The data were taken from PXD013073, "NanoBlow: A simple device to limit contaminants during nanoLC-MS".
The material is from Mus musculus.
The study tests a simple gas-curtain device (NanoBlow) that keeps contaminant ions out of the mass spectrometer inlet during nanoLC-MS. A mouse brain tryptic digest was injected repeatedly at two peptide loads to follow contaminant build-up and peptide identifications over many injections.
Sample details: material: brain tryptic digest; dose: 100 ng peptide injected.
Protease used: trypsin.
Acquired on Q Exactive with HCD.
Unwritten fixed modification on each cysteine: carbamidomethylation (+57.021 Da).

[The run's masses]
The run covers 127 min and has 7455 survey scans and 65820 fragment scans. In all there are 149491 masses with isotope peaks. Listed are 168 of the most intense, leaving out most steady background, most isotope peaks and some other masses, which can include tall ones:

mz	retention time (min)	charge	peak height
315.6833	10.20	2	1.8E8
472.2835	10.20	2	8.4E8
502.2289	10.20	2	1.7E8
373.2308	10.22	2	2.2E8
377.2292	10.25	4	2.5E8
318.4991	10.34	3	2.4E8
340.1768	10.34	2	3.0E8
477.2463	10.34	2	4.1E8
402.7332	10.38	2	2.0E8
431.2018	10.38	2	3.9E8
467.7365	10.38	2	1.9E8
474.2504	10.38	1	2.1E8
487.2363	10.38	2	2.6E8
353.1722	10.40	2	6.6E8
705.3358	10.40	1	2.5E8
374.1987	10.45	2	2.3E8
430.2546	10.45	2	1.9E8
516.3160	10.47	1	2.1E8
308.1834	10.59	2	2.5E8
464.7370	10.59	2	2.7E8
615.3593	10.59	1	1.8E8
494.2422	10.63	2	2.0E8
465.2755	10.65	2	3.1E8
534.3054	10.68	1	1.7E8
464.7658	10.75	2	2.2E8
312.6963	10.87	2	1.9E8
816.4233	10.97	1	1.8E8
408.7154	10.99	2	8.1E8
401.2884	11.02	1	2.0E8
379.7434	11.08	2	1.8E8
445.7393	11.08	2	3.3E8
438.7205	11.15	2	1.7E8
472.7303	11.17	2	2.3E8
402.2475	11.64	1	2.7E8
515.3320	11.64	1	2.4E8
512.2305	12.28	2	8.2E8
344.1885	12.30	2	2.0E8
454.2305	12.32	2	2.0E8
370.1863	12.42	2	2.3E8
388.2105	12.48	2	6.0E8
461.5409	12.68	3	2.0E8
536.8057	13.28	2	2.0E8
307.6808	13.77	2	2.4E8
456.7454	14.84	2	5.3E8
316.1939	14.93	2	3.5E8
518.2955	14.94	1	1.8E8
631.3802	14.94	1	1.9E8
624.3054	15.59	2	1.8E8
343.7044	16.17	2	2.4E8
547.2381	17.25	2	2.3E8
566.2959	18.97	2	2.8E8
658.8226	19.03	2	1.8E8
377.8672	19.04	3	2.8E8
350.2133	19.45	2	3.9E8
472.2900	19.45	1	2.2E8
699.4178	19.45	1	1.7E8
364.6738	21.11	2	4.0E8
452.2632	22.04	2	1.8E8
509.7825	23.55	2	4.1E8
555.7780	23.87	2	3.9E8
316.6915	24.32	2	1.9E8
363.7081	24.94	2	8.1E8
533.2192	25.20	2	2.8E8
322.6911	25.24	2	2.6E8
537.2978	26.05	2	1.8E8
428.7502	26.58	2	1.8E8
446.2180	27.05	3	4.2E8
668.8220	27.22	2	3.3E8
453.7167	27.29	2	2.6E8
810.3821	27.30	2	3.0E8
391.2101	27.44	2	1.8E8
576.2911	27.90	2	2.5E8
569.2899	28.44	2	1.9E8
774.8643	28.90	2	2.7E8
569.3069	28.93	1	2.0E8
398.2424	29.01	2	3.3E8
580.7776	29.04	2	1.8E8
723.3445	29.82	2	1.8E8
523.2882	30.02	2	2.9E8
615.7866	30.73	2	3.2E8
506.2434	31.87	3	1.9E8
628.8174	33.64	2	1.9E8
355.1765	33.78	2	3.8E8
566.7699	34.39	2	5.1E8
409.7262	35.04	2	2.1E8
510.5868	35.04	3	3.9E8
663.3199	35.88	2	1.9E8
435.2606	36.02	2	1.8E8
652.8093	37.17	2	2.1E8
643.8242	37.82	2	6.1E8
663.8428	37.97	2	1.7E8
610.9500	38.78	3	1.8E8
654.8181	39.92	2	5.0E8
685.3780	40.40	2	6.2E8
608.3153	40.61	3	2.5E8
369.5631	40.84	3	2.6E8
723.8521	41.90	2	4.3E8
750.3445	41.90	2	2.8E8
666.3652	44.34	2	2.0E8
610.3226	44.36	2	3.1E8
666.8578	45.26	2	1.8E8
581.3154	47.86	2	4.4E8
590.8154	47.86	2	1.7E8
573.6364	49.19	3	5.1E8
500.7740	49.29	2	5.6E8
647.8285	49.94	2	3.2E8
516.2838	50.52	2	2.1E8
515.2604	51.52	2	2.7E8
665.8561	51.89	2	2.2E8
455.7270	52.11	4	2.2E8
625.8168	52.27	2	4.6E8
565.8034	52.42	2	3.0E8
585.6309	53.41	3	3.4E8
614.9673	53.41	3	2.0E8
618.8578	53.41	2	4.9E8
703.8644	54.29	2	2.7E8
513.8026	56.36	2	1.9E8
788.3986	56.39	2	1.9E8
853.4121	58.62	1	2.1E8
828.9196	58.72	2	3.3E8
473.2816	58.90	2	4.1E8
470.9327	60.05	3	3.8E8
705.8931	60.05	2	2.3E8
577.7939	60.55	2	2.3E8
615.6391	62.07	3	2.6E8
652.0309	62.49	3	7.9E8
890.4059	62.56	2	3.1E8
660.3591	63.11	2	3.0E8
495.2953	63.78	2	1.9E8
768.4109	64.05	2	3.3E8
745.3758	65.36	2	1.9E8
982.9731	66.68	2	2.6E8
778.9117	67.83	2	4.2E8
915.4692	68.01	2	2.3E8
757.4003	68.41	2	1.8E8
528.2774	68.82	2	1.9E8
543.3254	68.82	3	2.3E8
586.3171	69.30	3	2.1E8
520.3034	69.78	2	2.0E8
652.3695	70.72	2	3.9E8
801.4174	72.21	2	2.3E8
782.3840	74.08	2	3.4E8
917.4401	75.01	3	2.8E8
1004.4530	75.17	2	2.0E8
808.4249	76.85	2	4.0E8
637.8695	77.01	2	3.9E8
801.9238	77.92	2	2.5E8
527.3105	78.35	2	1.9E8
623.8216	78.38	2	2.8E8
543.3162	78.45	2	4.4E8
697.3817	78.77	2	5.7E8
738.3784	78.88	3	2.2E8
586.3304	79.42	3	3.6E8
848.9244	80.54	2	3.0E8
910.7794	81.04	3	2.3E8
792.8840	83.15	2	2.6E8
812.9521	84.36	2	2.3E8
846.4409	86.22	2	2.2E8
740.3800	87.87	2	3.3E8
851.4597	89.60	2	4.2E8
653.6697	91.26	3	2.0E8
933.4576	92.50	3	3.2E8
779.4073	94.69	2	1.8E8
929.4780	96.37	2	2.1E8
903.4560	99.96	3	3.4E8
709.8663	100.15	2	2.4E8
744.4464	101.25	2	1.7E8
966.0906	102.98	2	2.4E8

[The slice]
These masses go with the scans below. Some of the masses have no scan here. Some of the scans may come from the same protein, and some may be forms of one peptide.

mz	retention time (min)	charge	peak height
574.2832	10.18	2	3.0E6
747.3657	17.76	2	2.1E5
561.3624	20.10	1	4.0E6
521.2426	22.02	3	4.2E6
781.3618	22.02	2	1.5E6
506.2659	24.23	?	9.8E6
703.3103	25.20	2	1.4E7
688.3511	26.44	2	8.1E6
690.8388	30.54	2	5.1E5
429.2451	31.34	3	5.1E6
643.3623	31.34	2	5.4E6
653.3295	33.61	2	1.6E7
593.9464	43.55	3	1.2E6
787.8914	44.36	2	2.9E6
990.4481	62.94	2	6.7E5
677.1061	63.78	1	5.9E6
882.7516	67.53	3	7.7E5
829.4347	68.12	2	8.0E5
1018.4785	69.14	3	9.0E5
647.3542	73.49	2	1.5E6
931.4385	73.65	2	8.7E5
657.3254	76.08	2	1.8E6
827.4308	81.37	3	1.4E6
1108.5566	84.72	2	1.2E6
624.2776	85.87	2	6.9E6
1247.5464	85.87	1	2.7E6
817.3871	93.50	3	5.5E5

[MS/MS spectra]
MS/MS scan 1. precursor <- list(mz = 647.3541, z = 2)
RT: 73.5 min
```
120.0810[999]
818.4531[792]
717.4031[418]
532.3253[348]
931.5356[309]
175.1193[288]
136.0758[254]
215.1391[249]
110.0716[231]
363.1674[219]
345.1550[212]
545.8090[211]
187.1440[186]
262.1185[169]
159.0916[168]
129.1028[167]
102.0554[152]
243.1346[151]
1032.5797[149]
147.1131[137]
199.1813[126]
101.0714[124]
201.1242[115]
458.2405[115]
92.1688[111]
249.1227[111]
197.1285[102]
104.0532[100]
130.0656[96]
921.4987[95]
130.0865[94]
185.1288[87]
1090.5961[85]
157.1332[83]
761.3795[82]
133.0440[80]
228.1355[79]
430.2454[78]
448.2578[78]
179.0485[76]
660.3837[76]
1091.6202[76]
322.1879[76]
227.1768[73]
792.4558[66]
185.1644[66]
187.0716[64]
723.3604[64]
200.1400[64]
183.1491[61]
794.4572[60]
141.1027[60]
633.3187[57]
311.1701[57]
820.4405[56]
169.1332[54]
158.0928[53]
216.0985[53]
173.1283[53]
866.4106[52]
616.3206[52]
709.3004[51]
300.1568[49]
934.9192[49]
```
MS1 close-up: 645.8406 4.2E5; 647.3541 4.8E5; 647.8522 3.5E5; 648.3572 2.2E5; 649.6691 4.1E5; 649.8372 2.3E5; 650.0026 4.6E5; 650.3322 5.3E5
Leading candidate: GGFTLTGQPIFR
Estimated probability: 0.99
Interpreted peaks: [(101.0714, "immonium Q"), (120.0810, "immonium F"), (158.0928, "y1-NH3"), (175.1193, "y1"), (187.1440, "int TL-CO"), (197.1285, "int TL-H2O"), (215.1391, "int TL"), (249.1227, "int FT"), (262.1185, "b3"), (322.1879, "y2"), (345.1550, "b4-H2O"), (363.1674, "b4"), (458.2405, "b5-H2O"), (532.3253, "y4"), (660.3837, "y5"), (717.4031, "y6"), (818.4531, "y7"), (931.5356, "y8"), (1032.5797, "y9")]

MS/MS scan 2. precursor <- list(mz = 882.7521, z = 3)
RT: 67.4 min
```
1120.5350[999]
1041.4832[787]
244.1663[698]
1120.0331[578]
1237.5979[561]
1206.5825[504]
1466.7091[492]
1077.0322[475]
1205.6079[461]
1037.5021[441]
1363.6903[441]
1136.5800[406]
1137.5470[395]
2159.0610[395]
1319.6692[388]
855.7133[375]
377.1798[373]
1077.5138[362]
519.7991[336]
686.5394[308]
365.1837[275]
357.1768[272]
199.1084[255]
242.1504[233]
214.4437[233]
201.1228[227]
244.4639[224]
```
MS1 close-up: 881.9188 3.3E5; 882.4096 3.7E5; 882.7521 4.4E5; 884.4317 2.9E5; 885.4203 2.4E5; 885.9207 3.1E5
Leading candidate: YGWSADESGQVFICSQ[+0.9840]EESIKPK
Estimated probability: 0.80
Competing matches: anything else (confidence 0.20)
Interpreted peaks: [(244.1663, "y2"), (1041.4832, "y18++"), (1077.0322, "y19++"), (1120.5350, "y20++"), (1206.5825, "y10"), (1319.6692, "y11"), (1466.7091, "y12")]

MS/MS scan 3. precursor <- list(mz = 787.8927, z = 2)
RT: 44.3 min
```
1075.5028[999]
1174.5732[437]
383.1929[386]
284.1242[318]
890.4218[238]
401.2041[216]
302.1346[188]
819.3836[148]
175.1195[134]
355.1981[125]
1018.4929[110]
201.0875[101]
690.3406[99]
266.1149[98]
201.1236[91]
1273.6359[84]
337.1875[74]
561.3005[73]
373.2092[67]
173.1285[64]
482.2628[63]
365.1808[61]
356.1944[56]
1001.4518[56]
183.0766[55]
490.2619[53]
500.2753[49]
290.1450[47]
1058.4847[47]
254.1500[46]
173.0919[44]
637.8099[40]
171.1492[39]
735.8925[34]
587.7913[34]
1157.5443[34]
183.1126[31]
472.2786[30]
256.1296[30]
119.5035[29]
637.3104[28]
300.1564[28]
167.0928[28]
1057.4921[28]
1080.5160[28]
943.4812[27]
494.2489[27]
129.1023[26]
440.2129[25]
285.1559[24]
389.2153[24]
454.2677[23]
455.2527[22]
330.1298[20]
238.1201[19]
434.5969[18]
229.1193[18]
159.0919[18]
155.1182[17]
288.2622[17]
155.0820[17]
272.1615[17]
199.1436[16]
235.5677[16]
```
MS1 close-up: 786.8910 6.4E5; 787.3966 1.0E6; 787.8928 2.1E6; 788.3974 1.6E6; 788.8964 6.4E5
Leading candidate: EATVVGQAEEATVDR
Estimated probability: 0.99
Interpreted peaks: [(171.1492, "int VV-CO"), (173.0919, "a2"), (173.1285, "int TV-CO"), (175.1195, "y1"), (183.0766, "b2-H2O"), (183.1126, "int TV-H2O"), (199.1436, "int VV"), (201.0875, "b2"), (201.1236, "int TV"), (254.1500, "int ATV-H2O"), (272.1615, "int ATV"), (284.1242, "b3-H2O"), (285.1559, "int VGQ"), (290.1450, "y2"), (302.1346, "b3"), (330.1298, "int AEE"), (356.1944, "int VGQA"), (373.2092, "a4"), (383.1929, "b4-H2O"), (389.2153, "y3"), (401.2041, "b4"), (472.2786, "a5"), (482.2628, "b5-H2O"), (490.2619, "y4"), (500.2753, "b5"), (561.3005, "y5"), (587.7913, "y11++"), (690.3406, "y6"), (819.3836, "y7"), (890.4218, "y8"), (1001.4518, "y9-NH3"), (1018.4929, "y9"), (1057.4921, "y10-H2O"), (1058.4847, "y10-NH3"), (1075.5028, "y10"), (1157.5443, "y11-NH3"), (1174.5732, "y11"), (1273.6359, "y12")]

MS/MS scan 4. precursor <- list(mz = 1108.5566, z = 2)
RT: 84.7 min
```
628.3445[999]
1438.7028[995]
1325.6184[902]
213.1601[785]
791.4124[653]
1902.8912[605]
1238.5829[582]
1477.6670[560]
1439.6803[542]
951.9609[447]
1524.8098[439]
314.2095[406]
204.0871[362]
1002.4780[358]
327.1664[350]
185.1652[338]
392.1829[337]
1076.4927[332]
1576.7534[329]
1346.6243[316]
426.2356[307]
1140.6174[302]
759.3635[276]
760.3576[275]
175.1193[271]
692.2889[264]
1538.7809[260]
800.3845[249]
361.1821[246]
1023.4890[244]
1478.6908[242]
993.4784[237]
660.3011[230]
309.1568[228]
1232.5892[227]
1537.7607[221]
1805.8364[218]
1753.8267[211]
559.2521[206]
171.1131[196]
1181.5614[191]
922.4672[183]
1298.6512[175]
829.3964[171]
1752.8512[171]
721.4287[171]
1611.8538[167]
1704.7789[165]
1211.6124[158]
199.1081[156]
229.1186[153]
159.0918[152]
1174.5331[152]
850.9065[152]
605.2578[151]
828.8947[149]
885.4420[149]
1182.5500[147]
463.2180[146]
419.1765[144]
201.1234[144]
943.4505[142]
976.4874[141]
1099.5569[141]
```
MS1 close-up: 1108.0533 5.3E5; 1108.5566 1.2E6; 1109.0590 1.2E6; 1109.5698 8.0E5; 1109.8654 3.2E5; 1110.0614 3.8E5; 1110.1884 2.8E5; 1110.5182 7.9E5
Leading candidate: VLTPTQVMNRPSSISWDGLD
Estimated probability: 0.99
Interpreted peaks: [(159.0918, "immonium W"), (185.1652, "a2"), (213.1601, "b2"), (229.1186, "y2-H2O"), (309.1568, "int PTQ-H2O"), (314.2095, "b3"), (327.1664, "int PTQ"), (419.1765, "y4"), (426.2356, "int PTQV"), (605.2578, "y5"), (692.2889, "y6"), (721.4287, "b7-H2O"), (943.4505, "y17-NH3++"), (951.9609, "y17++"), (976.4874, "b18-H2O++"), (993.4784, "y18-H2O++"), (1002.4780, "y18++"), (1076.4927, "y10"), (1099.5569, "prec-H2O++"), (1140.6174, "b10"), (1232.5892, "y11"), (1346.6243, "y12"), (1477.6670, "y13"), (1524.8098, "b14"), (1576.7534, "y14"), (1611.8538, "b15"), (1704.7789, "y15"), (1805.8364, "y16"), (1902.8912, "y17")]

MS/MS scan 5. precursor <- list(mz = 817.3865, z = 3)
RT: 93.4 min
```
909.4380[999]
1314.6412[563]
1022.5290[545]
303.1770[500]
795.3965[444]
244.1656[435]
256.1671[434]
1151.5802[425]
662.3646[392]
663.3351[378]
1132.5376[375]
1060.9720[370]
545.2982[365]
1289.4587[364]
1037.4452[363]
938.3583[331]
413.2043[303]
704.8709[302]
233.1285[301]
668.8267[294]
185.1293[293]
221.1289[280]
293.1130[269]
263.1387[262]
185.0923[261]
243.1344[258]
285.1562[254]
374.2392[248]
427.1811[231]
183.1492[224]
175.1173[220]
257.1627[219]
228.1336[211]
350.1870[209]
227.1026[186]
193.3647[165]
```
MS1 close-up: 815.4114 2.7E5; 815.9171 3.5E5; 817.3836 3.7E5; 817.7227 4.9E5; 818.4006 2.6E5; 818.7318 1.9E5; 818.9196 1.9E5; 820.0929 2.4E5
Leading candidate: YQDTNMQGVVYELNSYIEQR
Estimated probability: 0.99
Interpreted peaks: [(175.1173, "y1"), (256.1671, "int GVV"), (285.1562, "int QGV"), (303.1770, "y2"), (545.2982, "y4"), (795.3965, "y6"), (909.4380, "y7"), (938.3583, "b8"), (1022.5290, "y8"), (1037.4452, "b9"), (1151.5802, "y9"), (1314.6412, "y10")]

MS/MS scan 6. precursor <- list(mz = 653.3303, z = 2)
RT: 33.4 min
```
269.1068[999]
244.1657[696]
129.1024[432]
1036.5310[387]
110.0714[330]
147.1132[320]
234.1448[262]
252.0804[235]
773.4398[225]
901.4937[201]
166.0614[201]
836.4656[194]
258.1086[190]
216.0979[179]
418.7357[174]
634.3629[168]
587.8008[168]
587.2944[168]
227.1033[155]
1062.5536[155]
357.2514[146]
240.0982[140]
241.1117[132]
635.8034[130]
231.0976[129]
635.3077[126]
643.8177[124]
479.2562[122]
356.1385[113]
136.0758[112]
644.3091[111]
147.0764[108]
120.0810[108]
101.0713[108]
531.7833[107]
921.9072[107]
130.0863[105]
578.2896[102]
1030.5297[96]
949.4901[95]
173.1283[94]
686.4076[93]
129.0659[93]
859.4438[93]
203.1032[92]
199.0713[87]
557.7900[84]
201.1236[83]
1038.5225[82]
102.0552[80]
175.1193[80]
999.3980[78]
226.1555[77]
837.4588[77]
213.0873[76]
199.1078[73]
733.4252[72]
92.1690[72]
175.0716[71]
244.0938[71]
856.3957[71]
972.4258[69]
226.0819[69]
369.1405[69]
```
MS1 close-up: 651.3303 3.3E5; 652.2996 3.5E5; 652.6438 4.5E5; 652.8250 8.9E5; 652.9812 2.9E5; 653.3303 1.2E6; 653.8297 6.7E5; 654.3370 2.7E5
Leading candidate: SSTEQSSEILPK
Estimated probability: 0.99
Interpreted peaks: [(101.0713, "immonium Q"), (102.0552, "immonium E"), (129.1024, "y1-H2O"), (130.0863, "y1-NH3"), (147.0764, "a2"), (147.1132, "y1"), (175.0716, "b2"), (226.1555, "y2-H2O"), (244.1657, "y2"), (258.1086, "b3-H2O"), (357.2514, "y3"), (557.7900, "y10-NH3++"), (686.4076, "y6"), (773.4398, "y7"), (901.4937, "y8"), (1030.5297, "y9")]

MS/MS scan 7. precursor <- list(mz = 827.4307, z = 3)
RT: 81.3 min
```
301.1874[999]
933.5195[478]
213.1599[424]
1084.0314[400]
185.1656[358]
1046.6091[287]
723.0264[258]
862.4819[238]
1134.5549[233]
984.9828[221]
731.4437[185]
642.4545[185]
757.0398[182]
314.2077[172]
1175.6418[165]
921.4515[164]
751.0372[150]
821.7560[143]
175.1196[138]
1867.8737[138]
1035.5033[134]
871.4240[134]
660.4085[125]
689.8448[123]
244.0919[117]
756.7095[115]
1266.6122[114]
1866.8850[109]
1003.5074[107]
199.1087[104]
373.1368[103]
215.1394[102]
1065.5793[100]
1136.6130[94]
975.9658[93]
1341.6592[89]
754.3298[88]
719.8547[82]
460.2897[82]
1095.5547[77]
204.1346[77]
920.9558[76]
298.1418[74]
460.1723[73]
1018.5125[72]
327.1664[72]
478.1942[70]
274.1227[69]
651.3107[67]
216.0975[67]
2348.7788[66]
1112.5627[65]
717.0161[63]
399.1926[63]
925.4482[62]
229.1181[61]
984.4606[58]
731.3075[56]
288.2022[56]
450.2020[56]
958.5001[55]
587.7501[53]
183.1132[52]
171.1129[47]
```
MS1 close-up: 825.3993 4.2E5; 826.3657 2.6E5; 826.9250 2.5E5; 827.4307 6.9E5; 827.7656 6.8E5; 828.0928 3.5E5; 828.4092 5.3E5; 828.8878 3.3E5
Leading candidate: VLTPTQVMNRPSSISWD[-18.0106]GLDPGK
Estimated probability: 0.15
Competing matches: VLTPTQVMNRPSSISWDGLD[-18.0106]PGK (confidence 0.10); anything else (confidence 0.75)
Interpreted peaks, taking the likeliest candidate: [(185.1656, "a2"), (204.1346, "y2"), (213.1599, "b2"), (301.1874, "y3"), (314.2077, "b3"), (327.1664, "int PTQ"), (723.0264, "y20+++"), (756.7095, "y21+++"), (757.0398, "y21+++ 13C"), (821.7560, "prec-NH3+++"), (871.4240, "y16++"), (920.9558, "y17++"), (921.4515, "y17++ 13C"), (984.9828, "y18++"), (1035.5033, "y19++"), (1084.0314, "y20++"), (1134.5549, "y21++")]

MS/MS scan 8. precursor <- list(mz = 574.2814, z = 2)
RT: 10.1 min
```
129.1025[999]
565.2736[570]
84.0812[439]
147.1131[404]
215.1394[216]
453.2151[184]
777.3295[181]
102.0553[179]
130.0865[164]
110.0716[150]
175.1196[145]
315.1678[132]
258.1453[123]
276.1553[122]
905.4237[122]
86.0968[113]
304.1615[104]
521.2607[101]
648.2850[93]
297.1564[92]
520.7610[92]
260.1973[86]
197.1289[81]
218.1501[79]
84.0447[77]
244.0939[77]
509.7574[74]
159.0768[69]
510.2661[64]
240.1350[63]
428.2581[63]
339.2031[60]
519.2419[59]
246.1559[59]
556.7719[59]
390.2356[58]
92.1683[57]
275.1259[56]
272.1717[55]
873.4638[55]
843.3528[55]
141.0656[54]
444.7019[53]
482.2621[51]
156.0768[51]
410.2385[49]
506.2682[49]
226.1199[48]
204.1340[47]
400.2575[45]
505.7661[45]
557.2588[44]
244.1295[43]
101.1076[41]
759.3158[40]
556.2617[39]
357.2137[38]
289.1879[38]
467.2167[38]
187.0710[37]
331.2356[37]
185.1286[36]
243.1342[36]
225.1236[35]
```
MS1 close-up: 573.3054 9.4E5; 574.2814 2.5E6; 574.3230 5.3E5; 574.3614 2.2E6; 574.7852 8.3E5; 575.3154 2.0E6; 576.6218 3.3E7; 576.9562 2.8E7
Leading candidate: ELKEENEEK
Estimated probability: 0.99
Interpreted peaks: [(84.0447, "immonium E-H2O"), (84.0812, "immonium K-NH3"), (86.0968, "immonium L/I"), (101.1076, "immonium K"), (102.0553, "a1"), (129.1025, "y1-H2O"), (130.0865, "y1-NH3"), (147.1131, "y1"), (215.1394, "a2"), (225.1236, "b2-H2O"), (243.1342, "b2"), (244.0939, "int EN"), (258.1453, "y2-H2O"), (276.1553, "y2"), (444.7019, "y7-NH3++"), (453.2151, "y7++"), (482.2621, "b4-H2O"), (509.7574, "y8++"), (519.2419, "y4"), (565.2736, "prec-H2O++"), (648.2850, "y5"), (759.3158, "y6-H2O"), (777.3295, "y6"), (905.4237, "y7")]

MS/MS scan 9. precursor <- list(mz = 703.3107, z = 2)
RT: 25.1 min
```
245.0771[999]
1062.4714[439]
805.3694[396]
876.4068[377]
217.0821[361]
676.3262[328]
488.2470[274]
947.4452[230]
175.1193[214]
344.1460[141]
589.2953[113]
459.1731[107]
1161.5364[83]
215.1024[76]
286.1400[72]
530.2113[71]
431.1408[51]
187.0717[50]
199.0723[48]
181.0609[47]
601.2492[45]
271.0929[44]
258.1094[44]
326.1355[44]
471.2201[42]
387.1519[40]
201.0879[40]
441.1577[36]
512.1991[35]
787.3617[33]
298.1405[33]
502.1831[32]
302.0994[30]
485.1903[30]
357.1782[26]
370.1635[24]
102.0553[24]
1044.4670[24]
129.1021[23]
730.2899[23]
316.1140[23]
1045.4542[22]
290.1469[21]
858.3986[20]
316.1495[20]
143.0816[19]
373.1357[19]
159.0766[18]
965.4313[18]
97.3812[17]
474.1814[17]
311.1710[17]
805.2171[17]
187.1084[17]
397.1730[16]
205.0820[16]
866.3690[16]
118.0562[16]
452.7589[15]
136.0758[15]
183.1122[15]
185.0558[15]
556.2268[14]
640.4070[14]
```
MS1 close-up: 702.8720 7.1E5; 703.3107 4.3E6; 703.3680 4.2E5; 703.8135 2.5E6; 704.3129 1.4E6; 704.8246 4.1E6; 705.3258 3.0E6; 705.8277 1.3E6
Leading candidate: DEVDAAESTPTDR
Estimated probability: 0.99
Interpreted peaks: [(102.0553, "immonium E"), (143.0816, "int AA"), (159.0766, "int DA-CO"), (175.1193, "y1"), (187.0717, "int DA"), (187.1084, "int VD-CO"), (201.0879, "int AE"), (215.1024, "int VD"), (217.0821, "a2"), (245.0771, "b2"), (258.1094, "int DAA"), (286.1400, "int VDA"), (290.1469, "y2"), (316.1495, "a3"), (326.1355, "b3-H2O"), (344.1460, "b3"), (357.1782, "int VDAA"), (387.1519, "int DAAE"), (441.1577, "b4-H2O"), (459.1731, "b4"), (471.2201, "y4-NH3"), (488.2470, "y4"), (512.1991, "b5-H2O"), (530.2113, "b5"), (589.2953, "y5"), (601.2492, "b6"), (676.3262, "y6"), (730.2899, "b7"), (787.3617, "y7-H2O"), (805.3694, "y7"), (858.3986, "y8-H2O"), (876.4068, "y8"), (947.4452, "y9"), (1044.4670, "y10-H2O"), (1045.4542, "y10-NH3"), (1062.4714, "y10"), (1161.5364, "y11")]

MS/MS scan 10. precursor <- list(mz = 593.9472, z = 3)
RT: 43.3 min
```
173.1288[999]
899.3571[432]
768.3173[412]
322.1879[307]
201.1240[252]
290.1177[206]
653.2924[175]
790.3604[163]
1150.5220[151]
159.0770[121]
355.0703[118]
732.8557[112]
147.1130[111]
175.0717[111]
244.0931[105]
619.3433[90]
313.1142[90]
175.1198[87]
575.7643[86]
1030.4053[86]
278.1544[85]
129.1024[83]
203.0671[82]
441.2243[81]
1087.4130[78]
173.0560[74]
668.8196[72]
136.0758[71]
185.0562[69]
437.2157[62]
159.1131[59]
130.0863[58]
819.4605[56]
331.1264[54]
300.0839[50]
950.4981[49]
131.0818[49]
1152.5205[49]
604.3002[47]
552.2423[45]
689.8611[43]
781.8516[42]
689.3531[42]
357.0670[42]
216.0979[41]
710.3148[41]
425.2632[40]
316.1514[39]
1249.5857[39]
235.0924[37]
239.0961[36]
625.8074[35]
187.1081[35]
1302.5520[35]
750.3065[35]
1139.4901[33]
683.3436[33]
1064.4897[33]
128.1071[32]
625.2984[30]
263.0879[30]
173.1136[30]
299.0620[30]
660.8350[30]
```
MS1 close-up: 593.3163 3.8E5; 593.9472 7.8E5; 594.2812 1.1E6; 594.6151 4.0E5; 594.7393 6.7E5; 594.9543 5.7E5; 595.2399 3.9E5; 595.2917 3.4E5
Leading candidate: SLDGASVSENHEIYMK
Estimated probability: 0.99
Interpreted peaks: [(129.1024, "y1-H2O"), (130.0863, "y1-NH3"), (136.0758, "immonium Y"), (147.1130, "y1"), (173.1288, "a2"), (201.1240, "b2"), (216.0979, "int GAS"), (244.0931, "int DGA"), (278.1544, "y2"), (313.1142, "int SEN-H2O"), (316.1514, "b3"), (331.1264, "int SEN"), (441.2243, "y3"), (575.7643, "y9++"), (625.2984, "y10++"), (668.8196, "y11++"), (683.3436, "y5"), (781.8516, "y14-NH3++"), (790.3604, "y14++"), (1150.5220, "y9"), (1249.5857, "y10")]
Likely also present: TGMMDTDDFR, 2+, precursor 594.74. Ions: b2 159.0770, y1 175.1198, b3 290.1177, y2 322.1879, y3 437.2157, y4 552.2423, y5 653.2924, y6 768.3173, y7 899.3571, y8 1030.4053

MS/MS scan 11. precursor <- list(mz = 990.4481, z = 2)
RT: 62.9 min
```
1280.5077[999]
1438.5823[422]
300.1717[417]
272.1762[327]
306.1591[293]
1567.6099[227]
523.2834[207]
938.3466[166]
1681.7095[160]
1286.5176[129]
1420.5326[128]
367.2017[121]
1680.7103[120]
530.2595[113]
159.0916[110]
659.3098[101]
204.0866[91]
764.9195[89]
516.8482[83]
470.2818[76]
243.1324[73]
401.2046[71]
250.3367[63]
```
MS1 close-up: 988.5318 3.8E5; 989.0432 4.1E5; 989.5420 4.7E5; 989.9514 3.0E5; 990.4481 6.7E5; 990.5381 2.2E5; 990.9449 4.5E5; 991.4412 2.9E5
Leading candidate: WLLEGTPSSASEGDEDMR
Estimated probability: 0.90
Interpreted peaks: [(159.0916, "immonium W"), (243.1324, "int LE"), (272.1762, "a2"), (300.1717, "b2"), (306.1591, "y2"), (401.2046, "int LEGT"), (938.3466, "y8"), (1280.5077, "y12"), (1438.5823, "y14"), (1567.6099, "y15"), (1680.7103, "y16"), (1681.7095, "y16 13C")]

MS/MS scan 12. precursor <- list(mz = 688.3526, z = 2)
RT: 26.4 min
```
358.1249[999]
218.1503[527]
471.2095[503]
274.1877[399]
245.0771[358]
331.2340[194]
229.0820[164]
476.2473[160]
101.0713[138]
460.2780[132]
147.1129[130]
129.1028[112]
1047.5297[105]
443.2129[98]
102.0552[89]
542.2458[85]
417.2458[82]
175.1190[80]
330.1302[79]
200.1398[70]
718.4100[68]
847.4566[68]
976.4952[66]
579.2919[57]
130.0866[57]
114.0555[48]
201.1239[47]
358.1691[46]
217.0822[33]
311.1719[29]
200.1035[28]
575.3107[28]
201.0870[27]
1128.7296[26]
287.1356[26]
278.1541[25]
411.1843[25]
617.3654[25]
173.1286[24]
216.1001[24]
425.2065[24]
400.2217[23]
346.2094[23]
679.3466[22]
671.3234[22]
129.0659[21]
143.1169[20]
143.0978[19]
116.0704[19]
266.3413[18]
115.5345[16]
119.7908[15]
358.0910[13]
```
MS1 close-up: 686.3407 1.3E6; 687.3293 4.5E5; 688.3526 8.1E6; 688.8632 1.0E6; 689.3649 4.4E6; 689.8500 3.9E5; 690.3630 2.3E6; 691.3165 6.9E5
Leading candidate: LSQAEETTVAQAK
Estimated probability: 0.90
Interpreted peaks: [(101.0713, "immonium Q"), (102.0552, "immonium E"), (129.1028, "y1-H2O"), (130.0866, "y1-NH3"), (147.1129, "y1"), (173.1286, "a2"), (200.1398, "y2-H2O"), (201.1239, "b2"), (218.1503, "y2"), (287.1356, "int SQA"), (311.1719, "b3-H2O"), (330.1302, "int AEE"), (346.2094, "y3"), (400.2217, "b4"), (417.2458, "y4"), (579.2919, "y11-H2O++"), (617.3654, "y6"), (679.3466, "prec-H2O++"), (718.4100, "y7"), (847.4566, "y8"), (976.4952, "y9"), (1047.5297, "y10")]

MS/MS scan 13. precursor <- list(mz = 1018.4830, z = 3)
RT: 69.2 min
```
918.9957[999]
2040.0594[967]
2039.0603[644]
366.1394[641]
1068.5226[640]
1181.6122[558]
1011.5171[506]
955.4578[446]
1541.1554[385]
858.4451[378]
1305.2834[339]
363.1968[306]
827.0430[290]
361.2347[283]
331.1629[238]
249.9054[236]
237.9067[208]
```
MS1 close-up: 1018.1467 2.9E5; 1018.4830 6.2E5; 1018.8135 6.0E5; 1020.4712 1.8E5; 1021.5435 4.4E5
Leading candidate: no confident match

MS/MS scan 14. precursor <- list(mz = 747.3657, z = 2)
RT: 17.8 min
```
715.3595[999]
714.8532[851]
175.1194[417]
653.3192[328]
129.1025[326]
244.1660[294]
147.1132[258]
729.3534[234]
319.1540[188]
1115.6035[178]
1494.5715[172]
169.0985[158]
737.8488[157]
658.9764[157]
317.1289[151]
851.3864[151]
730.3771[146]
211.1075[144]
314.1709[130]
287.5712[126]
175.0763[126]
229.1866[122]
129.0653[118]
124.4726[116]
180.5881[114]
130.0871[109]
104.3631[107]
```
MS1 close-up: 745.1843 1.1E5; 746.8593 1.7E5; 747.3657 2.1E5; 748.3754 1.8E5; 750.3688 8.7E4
Leading candidate: unknown

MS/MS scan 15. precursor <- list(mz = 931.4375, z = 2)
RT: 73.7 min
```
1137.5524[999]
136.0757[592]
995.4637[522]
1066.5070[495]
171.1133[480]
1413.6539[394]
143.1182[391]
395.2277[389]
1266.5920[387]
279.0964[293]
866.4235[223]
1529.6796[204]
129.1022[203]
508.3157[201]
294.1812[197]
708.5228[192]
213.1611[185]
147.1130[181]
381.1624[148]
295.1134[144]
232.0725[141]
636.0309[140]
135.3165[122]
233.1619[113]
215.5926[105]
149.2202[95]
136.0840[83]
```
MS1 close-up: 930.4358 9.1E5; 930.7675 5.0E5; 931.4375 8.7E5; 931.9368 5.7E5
Leading candidate: AVYDFEAAEDNELTFK
Estimated probability: 0.99
Interpreted peaks: [(129.1022, "y1-H2O"), (136.0757, "immonium Y"), (143.1182, "a2"), (147.1130, "y1"), (171.1133, "b2"), (279.0964, "int YD"), (294.1812, "y2"), (395.2277, "y3"), (508.3157, "y4"), (866.4235, "y7"), (995.4637, "y8"), (1066.5070, "y9"), (1137.5524, "y10"), (1266.5920, "y11"), (1413.6539, "y12")]

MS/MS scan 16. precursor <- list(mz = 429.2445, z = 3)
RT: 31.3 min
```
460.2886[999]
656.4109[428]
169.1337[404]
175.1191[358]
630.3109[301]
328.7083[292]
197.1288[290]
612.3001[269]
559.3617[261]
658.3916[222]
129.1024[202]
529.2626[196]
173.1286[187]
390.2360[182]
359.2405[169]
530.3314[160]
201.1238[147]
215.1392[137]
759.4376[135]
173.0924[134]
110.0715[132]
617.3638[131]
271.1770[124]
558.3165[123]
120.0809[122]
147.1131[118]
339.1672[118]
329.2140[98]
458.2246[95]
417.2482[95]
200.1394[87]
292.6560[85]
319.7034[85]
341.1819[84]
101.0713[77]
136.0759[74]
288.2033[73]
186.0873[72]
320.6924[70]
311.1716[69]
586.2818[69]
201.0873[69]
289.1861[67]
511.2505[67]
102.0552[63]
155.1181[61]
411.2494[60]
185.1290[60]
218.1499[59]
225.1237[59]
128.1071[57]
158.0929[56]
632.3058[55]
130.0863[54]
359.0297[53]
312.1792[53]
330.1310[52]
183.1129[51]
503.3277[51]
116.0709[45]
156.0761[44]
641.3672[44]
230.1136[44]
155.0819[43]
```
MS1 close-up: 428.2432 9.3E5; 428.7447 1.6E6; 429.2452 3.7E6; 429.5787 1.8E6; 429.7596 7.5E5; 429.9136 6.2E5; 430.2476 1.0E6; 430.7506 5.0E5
Leading candidate: KAEEATPVTALR
Estimated probability: 0.99
Interpreted peaks: [(102.0552, "immonium E"), (155.0819, "int AT-H2O"), (158.0929, "y1-NH3"), (169.1337, "int PV-CO"), (173.0924, "int AT"), (173.1286, "int VT-CO"), (175.1191, "y1"), (183.1129, "b2-NH3"), (185.1290, "int AL"), (197.1288, "int PV"), (200.1394, "b2"), (201.0873, "int AE"), (201.1238, "int VT"), (271.1770, "y2-NH3"), (288.2033, "y2"), (311.1716, "b3-H2O"), (319.7034, "y6-H2O++"), (328.7083, "y6++"), (330.1310, "int AEE"), (359.2405, "y3"), (458.2246, "b4"), (460.2886, "y4"), (511.2505, "b5-H2O"), (529.2626, "b5"), (559.3617, "y5"), (612.3001, "b6-H2O"), (630.3109, "b6"), (656.4109, "y6")]

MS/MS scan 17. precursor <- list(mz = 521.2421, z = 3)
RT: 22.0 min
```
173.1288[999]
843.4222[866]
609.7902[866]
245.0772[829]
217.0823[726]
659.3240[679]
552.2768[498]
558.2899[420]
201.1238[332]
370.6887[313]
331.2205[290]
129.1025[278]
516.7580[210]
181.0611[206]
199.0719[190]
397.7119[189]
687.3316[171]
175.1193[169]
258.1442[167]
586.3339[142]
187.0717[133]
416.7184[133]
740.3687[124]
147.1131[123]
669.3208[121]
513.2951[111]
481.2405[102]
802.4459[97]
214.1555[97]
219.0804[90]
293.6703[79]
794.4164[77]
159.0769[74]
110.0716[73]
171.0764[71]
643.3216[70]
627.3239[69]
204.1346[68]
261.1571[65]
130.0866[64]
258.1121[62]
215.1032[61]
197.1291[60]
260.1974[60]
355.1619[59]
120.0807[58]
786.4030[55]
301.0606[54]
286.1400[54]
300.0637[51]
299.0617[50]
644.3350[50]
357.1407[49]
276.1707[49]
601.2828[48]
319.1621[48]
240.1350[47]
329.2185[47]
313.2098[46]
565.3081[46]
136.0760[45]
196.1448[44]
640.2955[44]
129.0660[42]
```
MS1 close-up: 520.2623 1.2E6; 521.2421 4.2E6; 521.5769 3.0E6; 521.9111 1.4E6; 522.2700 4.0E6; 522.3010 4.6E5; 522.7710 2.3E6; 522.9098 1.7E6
Leading candidate: DEVDAAESTPTDRR
Estimated probability: 0.99
Interpreted peaks: [(159.0769, "int DA-CO"), (175.1193, "y1"), (187.0717, "int DA"), (215.1032, "int VD"), (217.0823, "a2"), (245.0772, "b2"), (286.1400, "int VDA"), (313.2098, "y2-H2O"), (331.2205, "y2"), (416.7184, "y7++"), (481.2405, "y8++"), (516.7580, "y9++"), (552.2768, "y10++"), (601.2828, "y11-NH3++"), (609.7902, "y11++"), (627.3239, "y5-NH3"), (659.3240, "y12++")]

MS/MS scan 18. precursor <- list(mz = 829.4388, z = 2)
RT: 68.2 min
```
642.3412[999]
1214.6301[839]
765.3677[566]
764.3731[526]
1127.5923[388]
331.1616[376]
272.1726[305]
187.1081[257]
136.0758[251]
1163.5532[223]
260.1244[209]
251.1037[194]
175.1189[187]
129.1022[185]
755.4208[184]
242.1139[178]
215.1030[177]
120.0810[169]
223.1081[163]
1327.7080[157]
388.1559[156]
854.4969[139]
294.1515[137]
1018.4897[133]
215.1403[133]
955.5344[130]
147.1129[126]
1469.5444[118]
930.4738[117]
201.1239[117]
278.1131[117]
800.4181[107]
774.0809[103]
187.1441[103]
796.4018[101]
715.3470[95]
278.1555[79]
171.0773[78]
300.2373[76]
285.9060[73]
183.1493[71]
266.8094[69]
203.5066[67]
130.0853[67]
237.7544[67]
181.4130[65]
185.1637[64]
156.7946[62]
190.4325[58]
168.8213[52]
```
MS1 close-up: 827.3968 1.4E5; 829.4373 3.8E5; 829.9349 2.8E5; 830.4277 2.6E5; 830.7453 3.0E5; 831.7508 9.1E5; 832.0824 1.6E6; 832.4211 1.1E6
Leading candidate: STAALSGDTVIPICPR
Estimated probability: 0.99
Interpreted peaks: [(171.0773, "b2-H2O"), (175.1189, "y1"), (201.1239, "int LS"), (242.1139, "b3-H2O"), (260.1244, "b3"), (272.1726, "y2"), (331.1616, "b4"), (642.3412, "y5"), (755.4208, "y6"), (854.4969, "y7"), (955.5344, "y8"), (1127.5923, "y10"), (1214.6301, "y11"), (1327.7080, "y12")]

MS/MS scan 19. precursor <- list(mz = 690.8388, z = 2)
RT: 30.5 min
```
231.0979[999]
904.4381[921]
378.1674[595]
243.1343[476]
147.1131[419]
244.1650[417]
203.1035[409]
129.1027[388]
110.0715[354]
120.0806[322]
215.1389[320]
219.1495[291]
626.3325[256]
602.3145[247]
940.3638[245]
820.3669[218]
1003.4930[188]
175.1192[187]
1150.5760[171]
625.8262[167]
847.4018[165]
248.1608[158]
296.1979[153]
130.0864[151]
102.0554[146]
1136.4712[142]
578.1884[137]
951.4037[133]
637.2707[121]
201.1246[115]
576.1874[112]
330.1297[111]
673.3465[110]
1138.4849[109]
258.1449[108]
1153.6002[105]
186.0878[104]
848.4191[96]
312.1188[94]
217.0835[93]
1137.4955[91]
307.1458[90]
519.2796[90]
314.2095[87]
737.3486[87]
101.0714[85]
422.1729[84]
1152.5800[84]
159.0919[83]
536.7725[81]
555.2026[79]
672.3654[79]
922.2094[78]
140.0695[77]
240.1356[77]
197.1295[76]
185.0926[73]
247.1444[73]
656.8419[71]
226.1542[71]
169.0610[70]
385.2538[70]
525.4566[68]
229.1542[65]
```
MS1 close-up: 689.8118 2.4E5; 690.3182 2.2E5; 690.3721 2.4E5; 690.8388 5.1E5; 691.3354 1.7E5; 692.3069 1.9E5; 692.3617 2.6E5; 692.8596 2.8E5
Leading candidate: TEFVGGSTPEQTK
Estimated probability: 0.99
Interpreted peaks: [(101.0714, "immonium Q"), (102.0554, "immonium E"), (120.0806, "immonium F"), (129.1027, "y1-H2O"), (130.0864, "y1-NH3"), (147.1131, "y1"), (203.1035, "a2"), (231.0979, "b2"), (248.1608, "y2"), (378.1674, "b3"), (602.3145, "y5"), (904.4381, "y9"), (1150.5760, "y11")]

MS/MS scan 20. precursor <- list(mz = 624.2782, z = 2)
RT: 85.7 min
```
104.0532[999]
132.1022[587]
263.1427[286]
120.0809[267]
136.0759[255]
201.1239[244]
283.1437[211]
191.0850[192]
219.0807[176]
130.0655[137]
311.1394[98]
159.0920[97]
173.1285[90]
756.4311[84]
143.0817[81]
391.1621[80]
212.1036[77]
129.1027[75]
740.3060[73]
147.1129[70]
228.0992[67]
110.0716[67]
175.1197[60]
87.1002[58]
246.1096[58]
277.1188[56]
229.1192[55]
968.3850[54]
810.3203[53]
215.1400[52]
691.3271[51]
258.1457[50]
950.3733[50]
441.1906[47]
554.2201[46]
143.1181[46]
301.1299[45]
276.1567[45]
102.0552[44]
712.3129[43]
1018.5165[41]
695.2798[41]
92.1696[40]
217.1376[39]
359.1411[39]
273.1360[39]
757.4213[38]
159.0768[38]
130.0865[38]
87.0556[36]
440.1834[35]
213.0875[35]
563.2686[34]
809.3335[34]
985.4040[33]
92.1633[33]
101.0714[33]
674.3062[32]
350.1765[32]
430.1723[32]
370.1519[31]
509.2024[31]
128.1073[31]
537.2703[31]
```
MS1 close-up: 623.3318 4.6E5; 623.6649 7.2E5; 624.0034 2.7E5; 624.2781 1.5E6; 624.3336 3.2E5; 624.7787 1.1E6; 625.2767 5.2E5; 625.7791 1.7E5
Leading candidate: YFENWSASMI
Estimated probability: 0.99
Interpreted peaks: [(87.0556, "immonium N"), (102.0552, "immonium E"), (104.0532, "immonium M"), (120.0809, "immonium F"), (132.1022, "y1"), (136.0759, "immonium Y"), (159.0768, "int SA"), (159.0920, "immonium W"), (191.0850, "int SM-CO"), (219.0807, "int SM"), (228.0992, "int SAS-H2O"), (246.1096, "int SAS"), (263.1427, "y2"), (273.1360, "int NW-CO"), (277.1188, "int FE"), (283.1437, "a2"), (301.1299, "int NW"), (311.1394, "b2"), (350.1765, "y3"), (391.1621, "int FEN"), (430.1723, "int ENW"), (440.1834, "b3"), (554.2201, "b4"), (712.3129, "a5"), (740.3060, "b5"), (809.3335, "b6-H2O"), (810.3203, "b6-NH3"), (968.3850, "b8-NH3"), (985.4040, "b8")]

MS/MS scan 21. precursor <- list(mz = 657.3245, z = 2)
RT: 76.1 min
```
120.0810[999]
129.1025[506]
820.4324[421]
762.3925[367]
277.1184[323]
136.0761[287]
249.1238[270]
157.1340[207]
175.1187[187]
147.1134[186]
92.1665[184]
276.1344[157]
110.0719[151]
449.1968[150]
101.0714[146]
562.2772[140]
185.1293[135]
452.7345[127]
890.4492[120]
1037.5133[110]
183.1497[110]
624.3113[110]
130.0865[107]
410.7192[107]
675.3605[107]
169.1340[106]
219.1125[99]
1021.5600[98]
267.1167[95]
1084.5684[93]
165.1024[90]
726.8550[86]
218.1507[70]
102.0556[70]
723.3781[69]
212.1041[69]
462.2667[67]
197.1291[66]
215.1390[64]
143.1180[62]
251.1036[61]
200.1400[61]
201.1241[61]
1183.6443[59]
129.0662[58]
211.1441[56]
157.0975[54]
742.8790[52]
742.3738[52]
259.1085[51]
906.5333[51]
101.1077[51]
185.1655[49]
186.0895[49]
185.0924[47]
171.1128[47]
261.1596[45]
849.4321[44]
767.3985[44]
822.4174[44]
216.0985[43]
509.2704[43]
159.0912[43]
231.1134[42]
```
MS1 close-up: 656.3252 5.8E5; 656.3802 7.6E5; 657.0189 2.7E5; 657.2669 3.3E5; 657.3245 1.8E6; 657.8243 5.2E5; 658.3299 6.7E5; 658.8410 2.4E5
Leading candidate: FEFQSLLNCR
Estimated probability: 0.99
Interpreted peaks: [(101.0714, "immonium Q"), (102.0556, "immonium E"), (120.0810, "immonium F"), (175.1187, "y1"), (249.1238, "a2"), (259.1085, "b2-H2O"), (277.1184, "b2"), (449.1968, "y3"), (562.2772, "y4"), (675.3605, "y5"), (762.3925, "y6"), (890.4492, "y7"), (1037.5133, "y8")]

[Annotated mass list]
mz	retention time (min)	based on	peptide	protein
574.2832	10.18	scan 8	ELKEENEEK	Rock2
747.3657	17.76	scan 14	unknown	-
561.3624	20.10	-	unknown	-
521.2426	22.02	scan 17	DEVDAAESTPTDRR	Epb41l3
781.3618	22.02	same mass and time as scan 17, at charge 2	DEVDAAESTPTDRR	Epb41l3
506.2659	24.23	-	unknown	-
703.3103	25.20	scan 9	DEVDAAESTPTDR	Epb41l3
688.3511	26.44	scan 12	LSQAEETTVAQAK	Akap5
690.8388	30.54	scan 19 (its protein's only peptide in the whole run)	TEFVGGSTPEQTK	Atg2b (rests on one peptide)
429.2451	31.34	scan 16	KAEEATPVTALR	Epb41l3
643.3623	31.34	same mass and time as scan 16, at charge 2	KAEEATPVTALR	Epb41l3
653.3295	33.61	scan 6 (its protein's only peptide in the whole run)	SSTEQSSEILPK	Chm (rests on one peptide)
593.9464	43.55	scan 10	SLDGASVSENHEIYMK	Epb41l3
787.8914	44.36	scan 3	EATVVGQAEEATVDR	Akap5
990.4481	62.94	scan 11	WLLEGTPSSASEGDEDMR	Palm
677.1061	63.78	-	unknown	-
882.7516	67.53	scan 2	YGWSADESGQVFICSQ[+0.9840]EESIKPK (uncertain)	Eif3k, if the peptide is right
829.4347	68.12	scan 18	STAALSGDTVIPICPR	Map7
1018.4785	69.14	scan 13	unknown	-
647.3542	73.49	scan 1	GGFTLTGQPIFR	Slc8a1
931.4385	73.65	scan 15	AVYDFEAAEDNELTFK	Stam
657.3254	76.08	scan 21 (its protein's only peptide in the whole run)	FEFQSLLNCR	Plpp6 (rests on one peptide)
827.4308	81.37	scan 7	VLTPTQVMNRPSSISWD[-18.0106]GLDPGK (only a guess)	Pebp1, if the peptide is right
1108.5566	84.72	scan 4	VLTPTQVMNRPSSISWDGLD	Pebp1
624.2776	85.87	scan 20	YFENWSASMI	Mtco2
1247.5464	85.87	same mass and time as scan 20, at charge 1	YFENWSASMI	Mtco2
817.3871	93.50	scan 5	YQDTNMQGVVYELNSYIEQR	Pde10a

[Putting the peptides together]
- Scans 3 and 12: 2 peptides of A-kinase anchor protein 5 (Akap5, D3YVF0). These scans cover residues 348-360 and 425-439 of its 745 residues.
- Scans 9, 10, 16 and 17: 4 peptides of Band 4.1-like protein 3 (Epb41l3, Q9WV92). These scans cover residues 451-466, 513-524 and 717-730 of its 929 residues.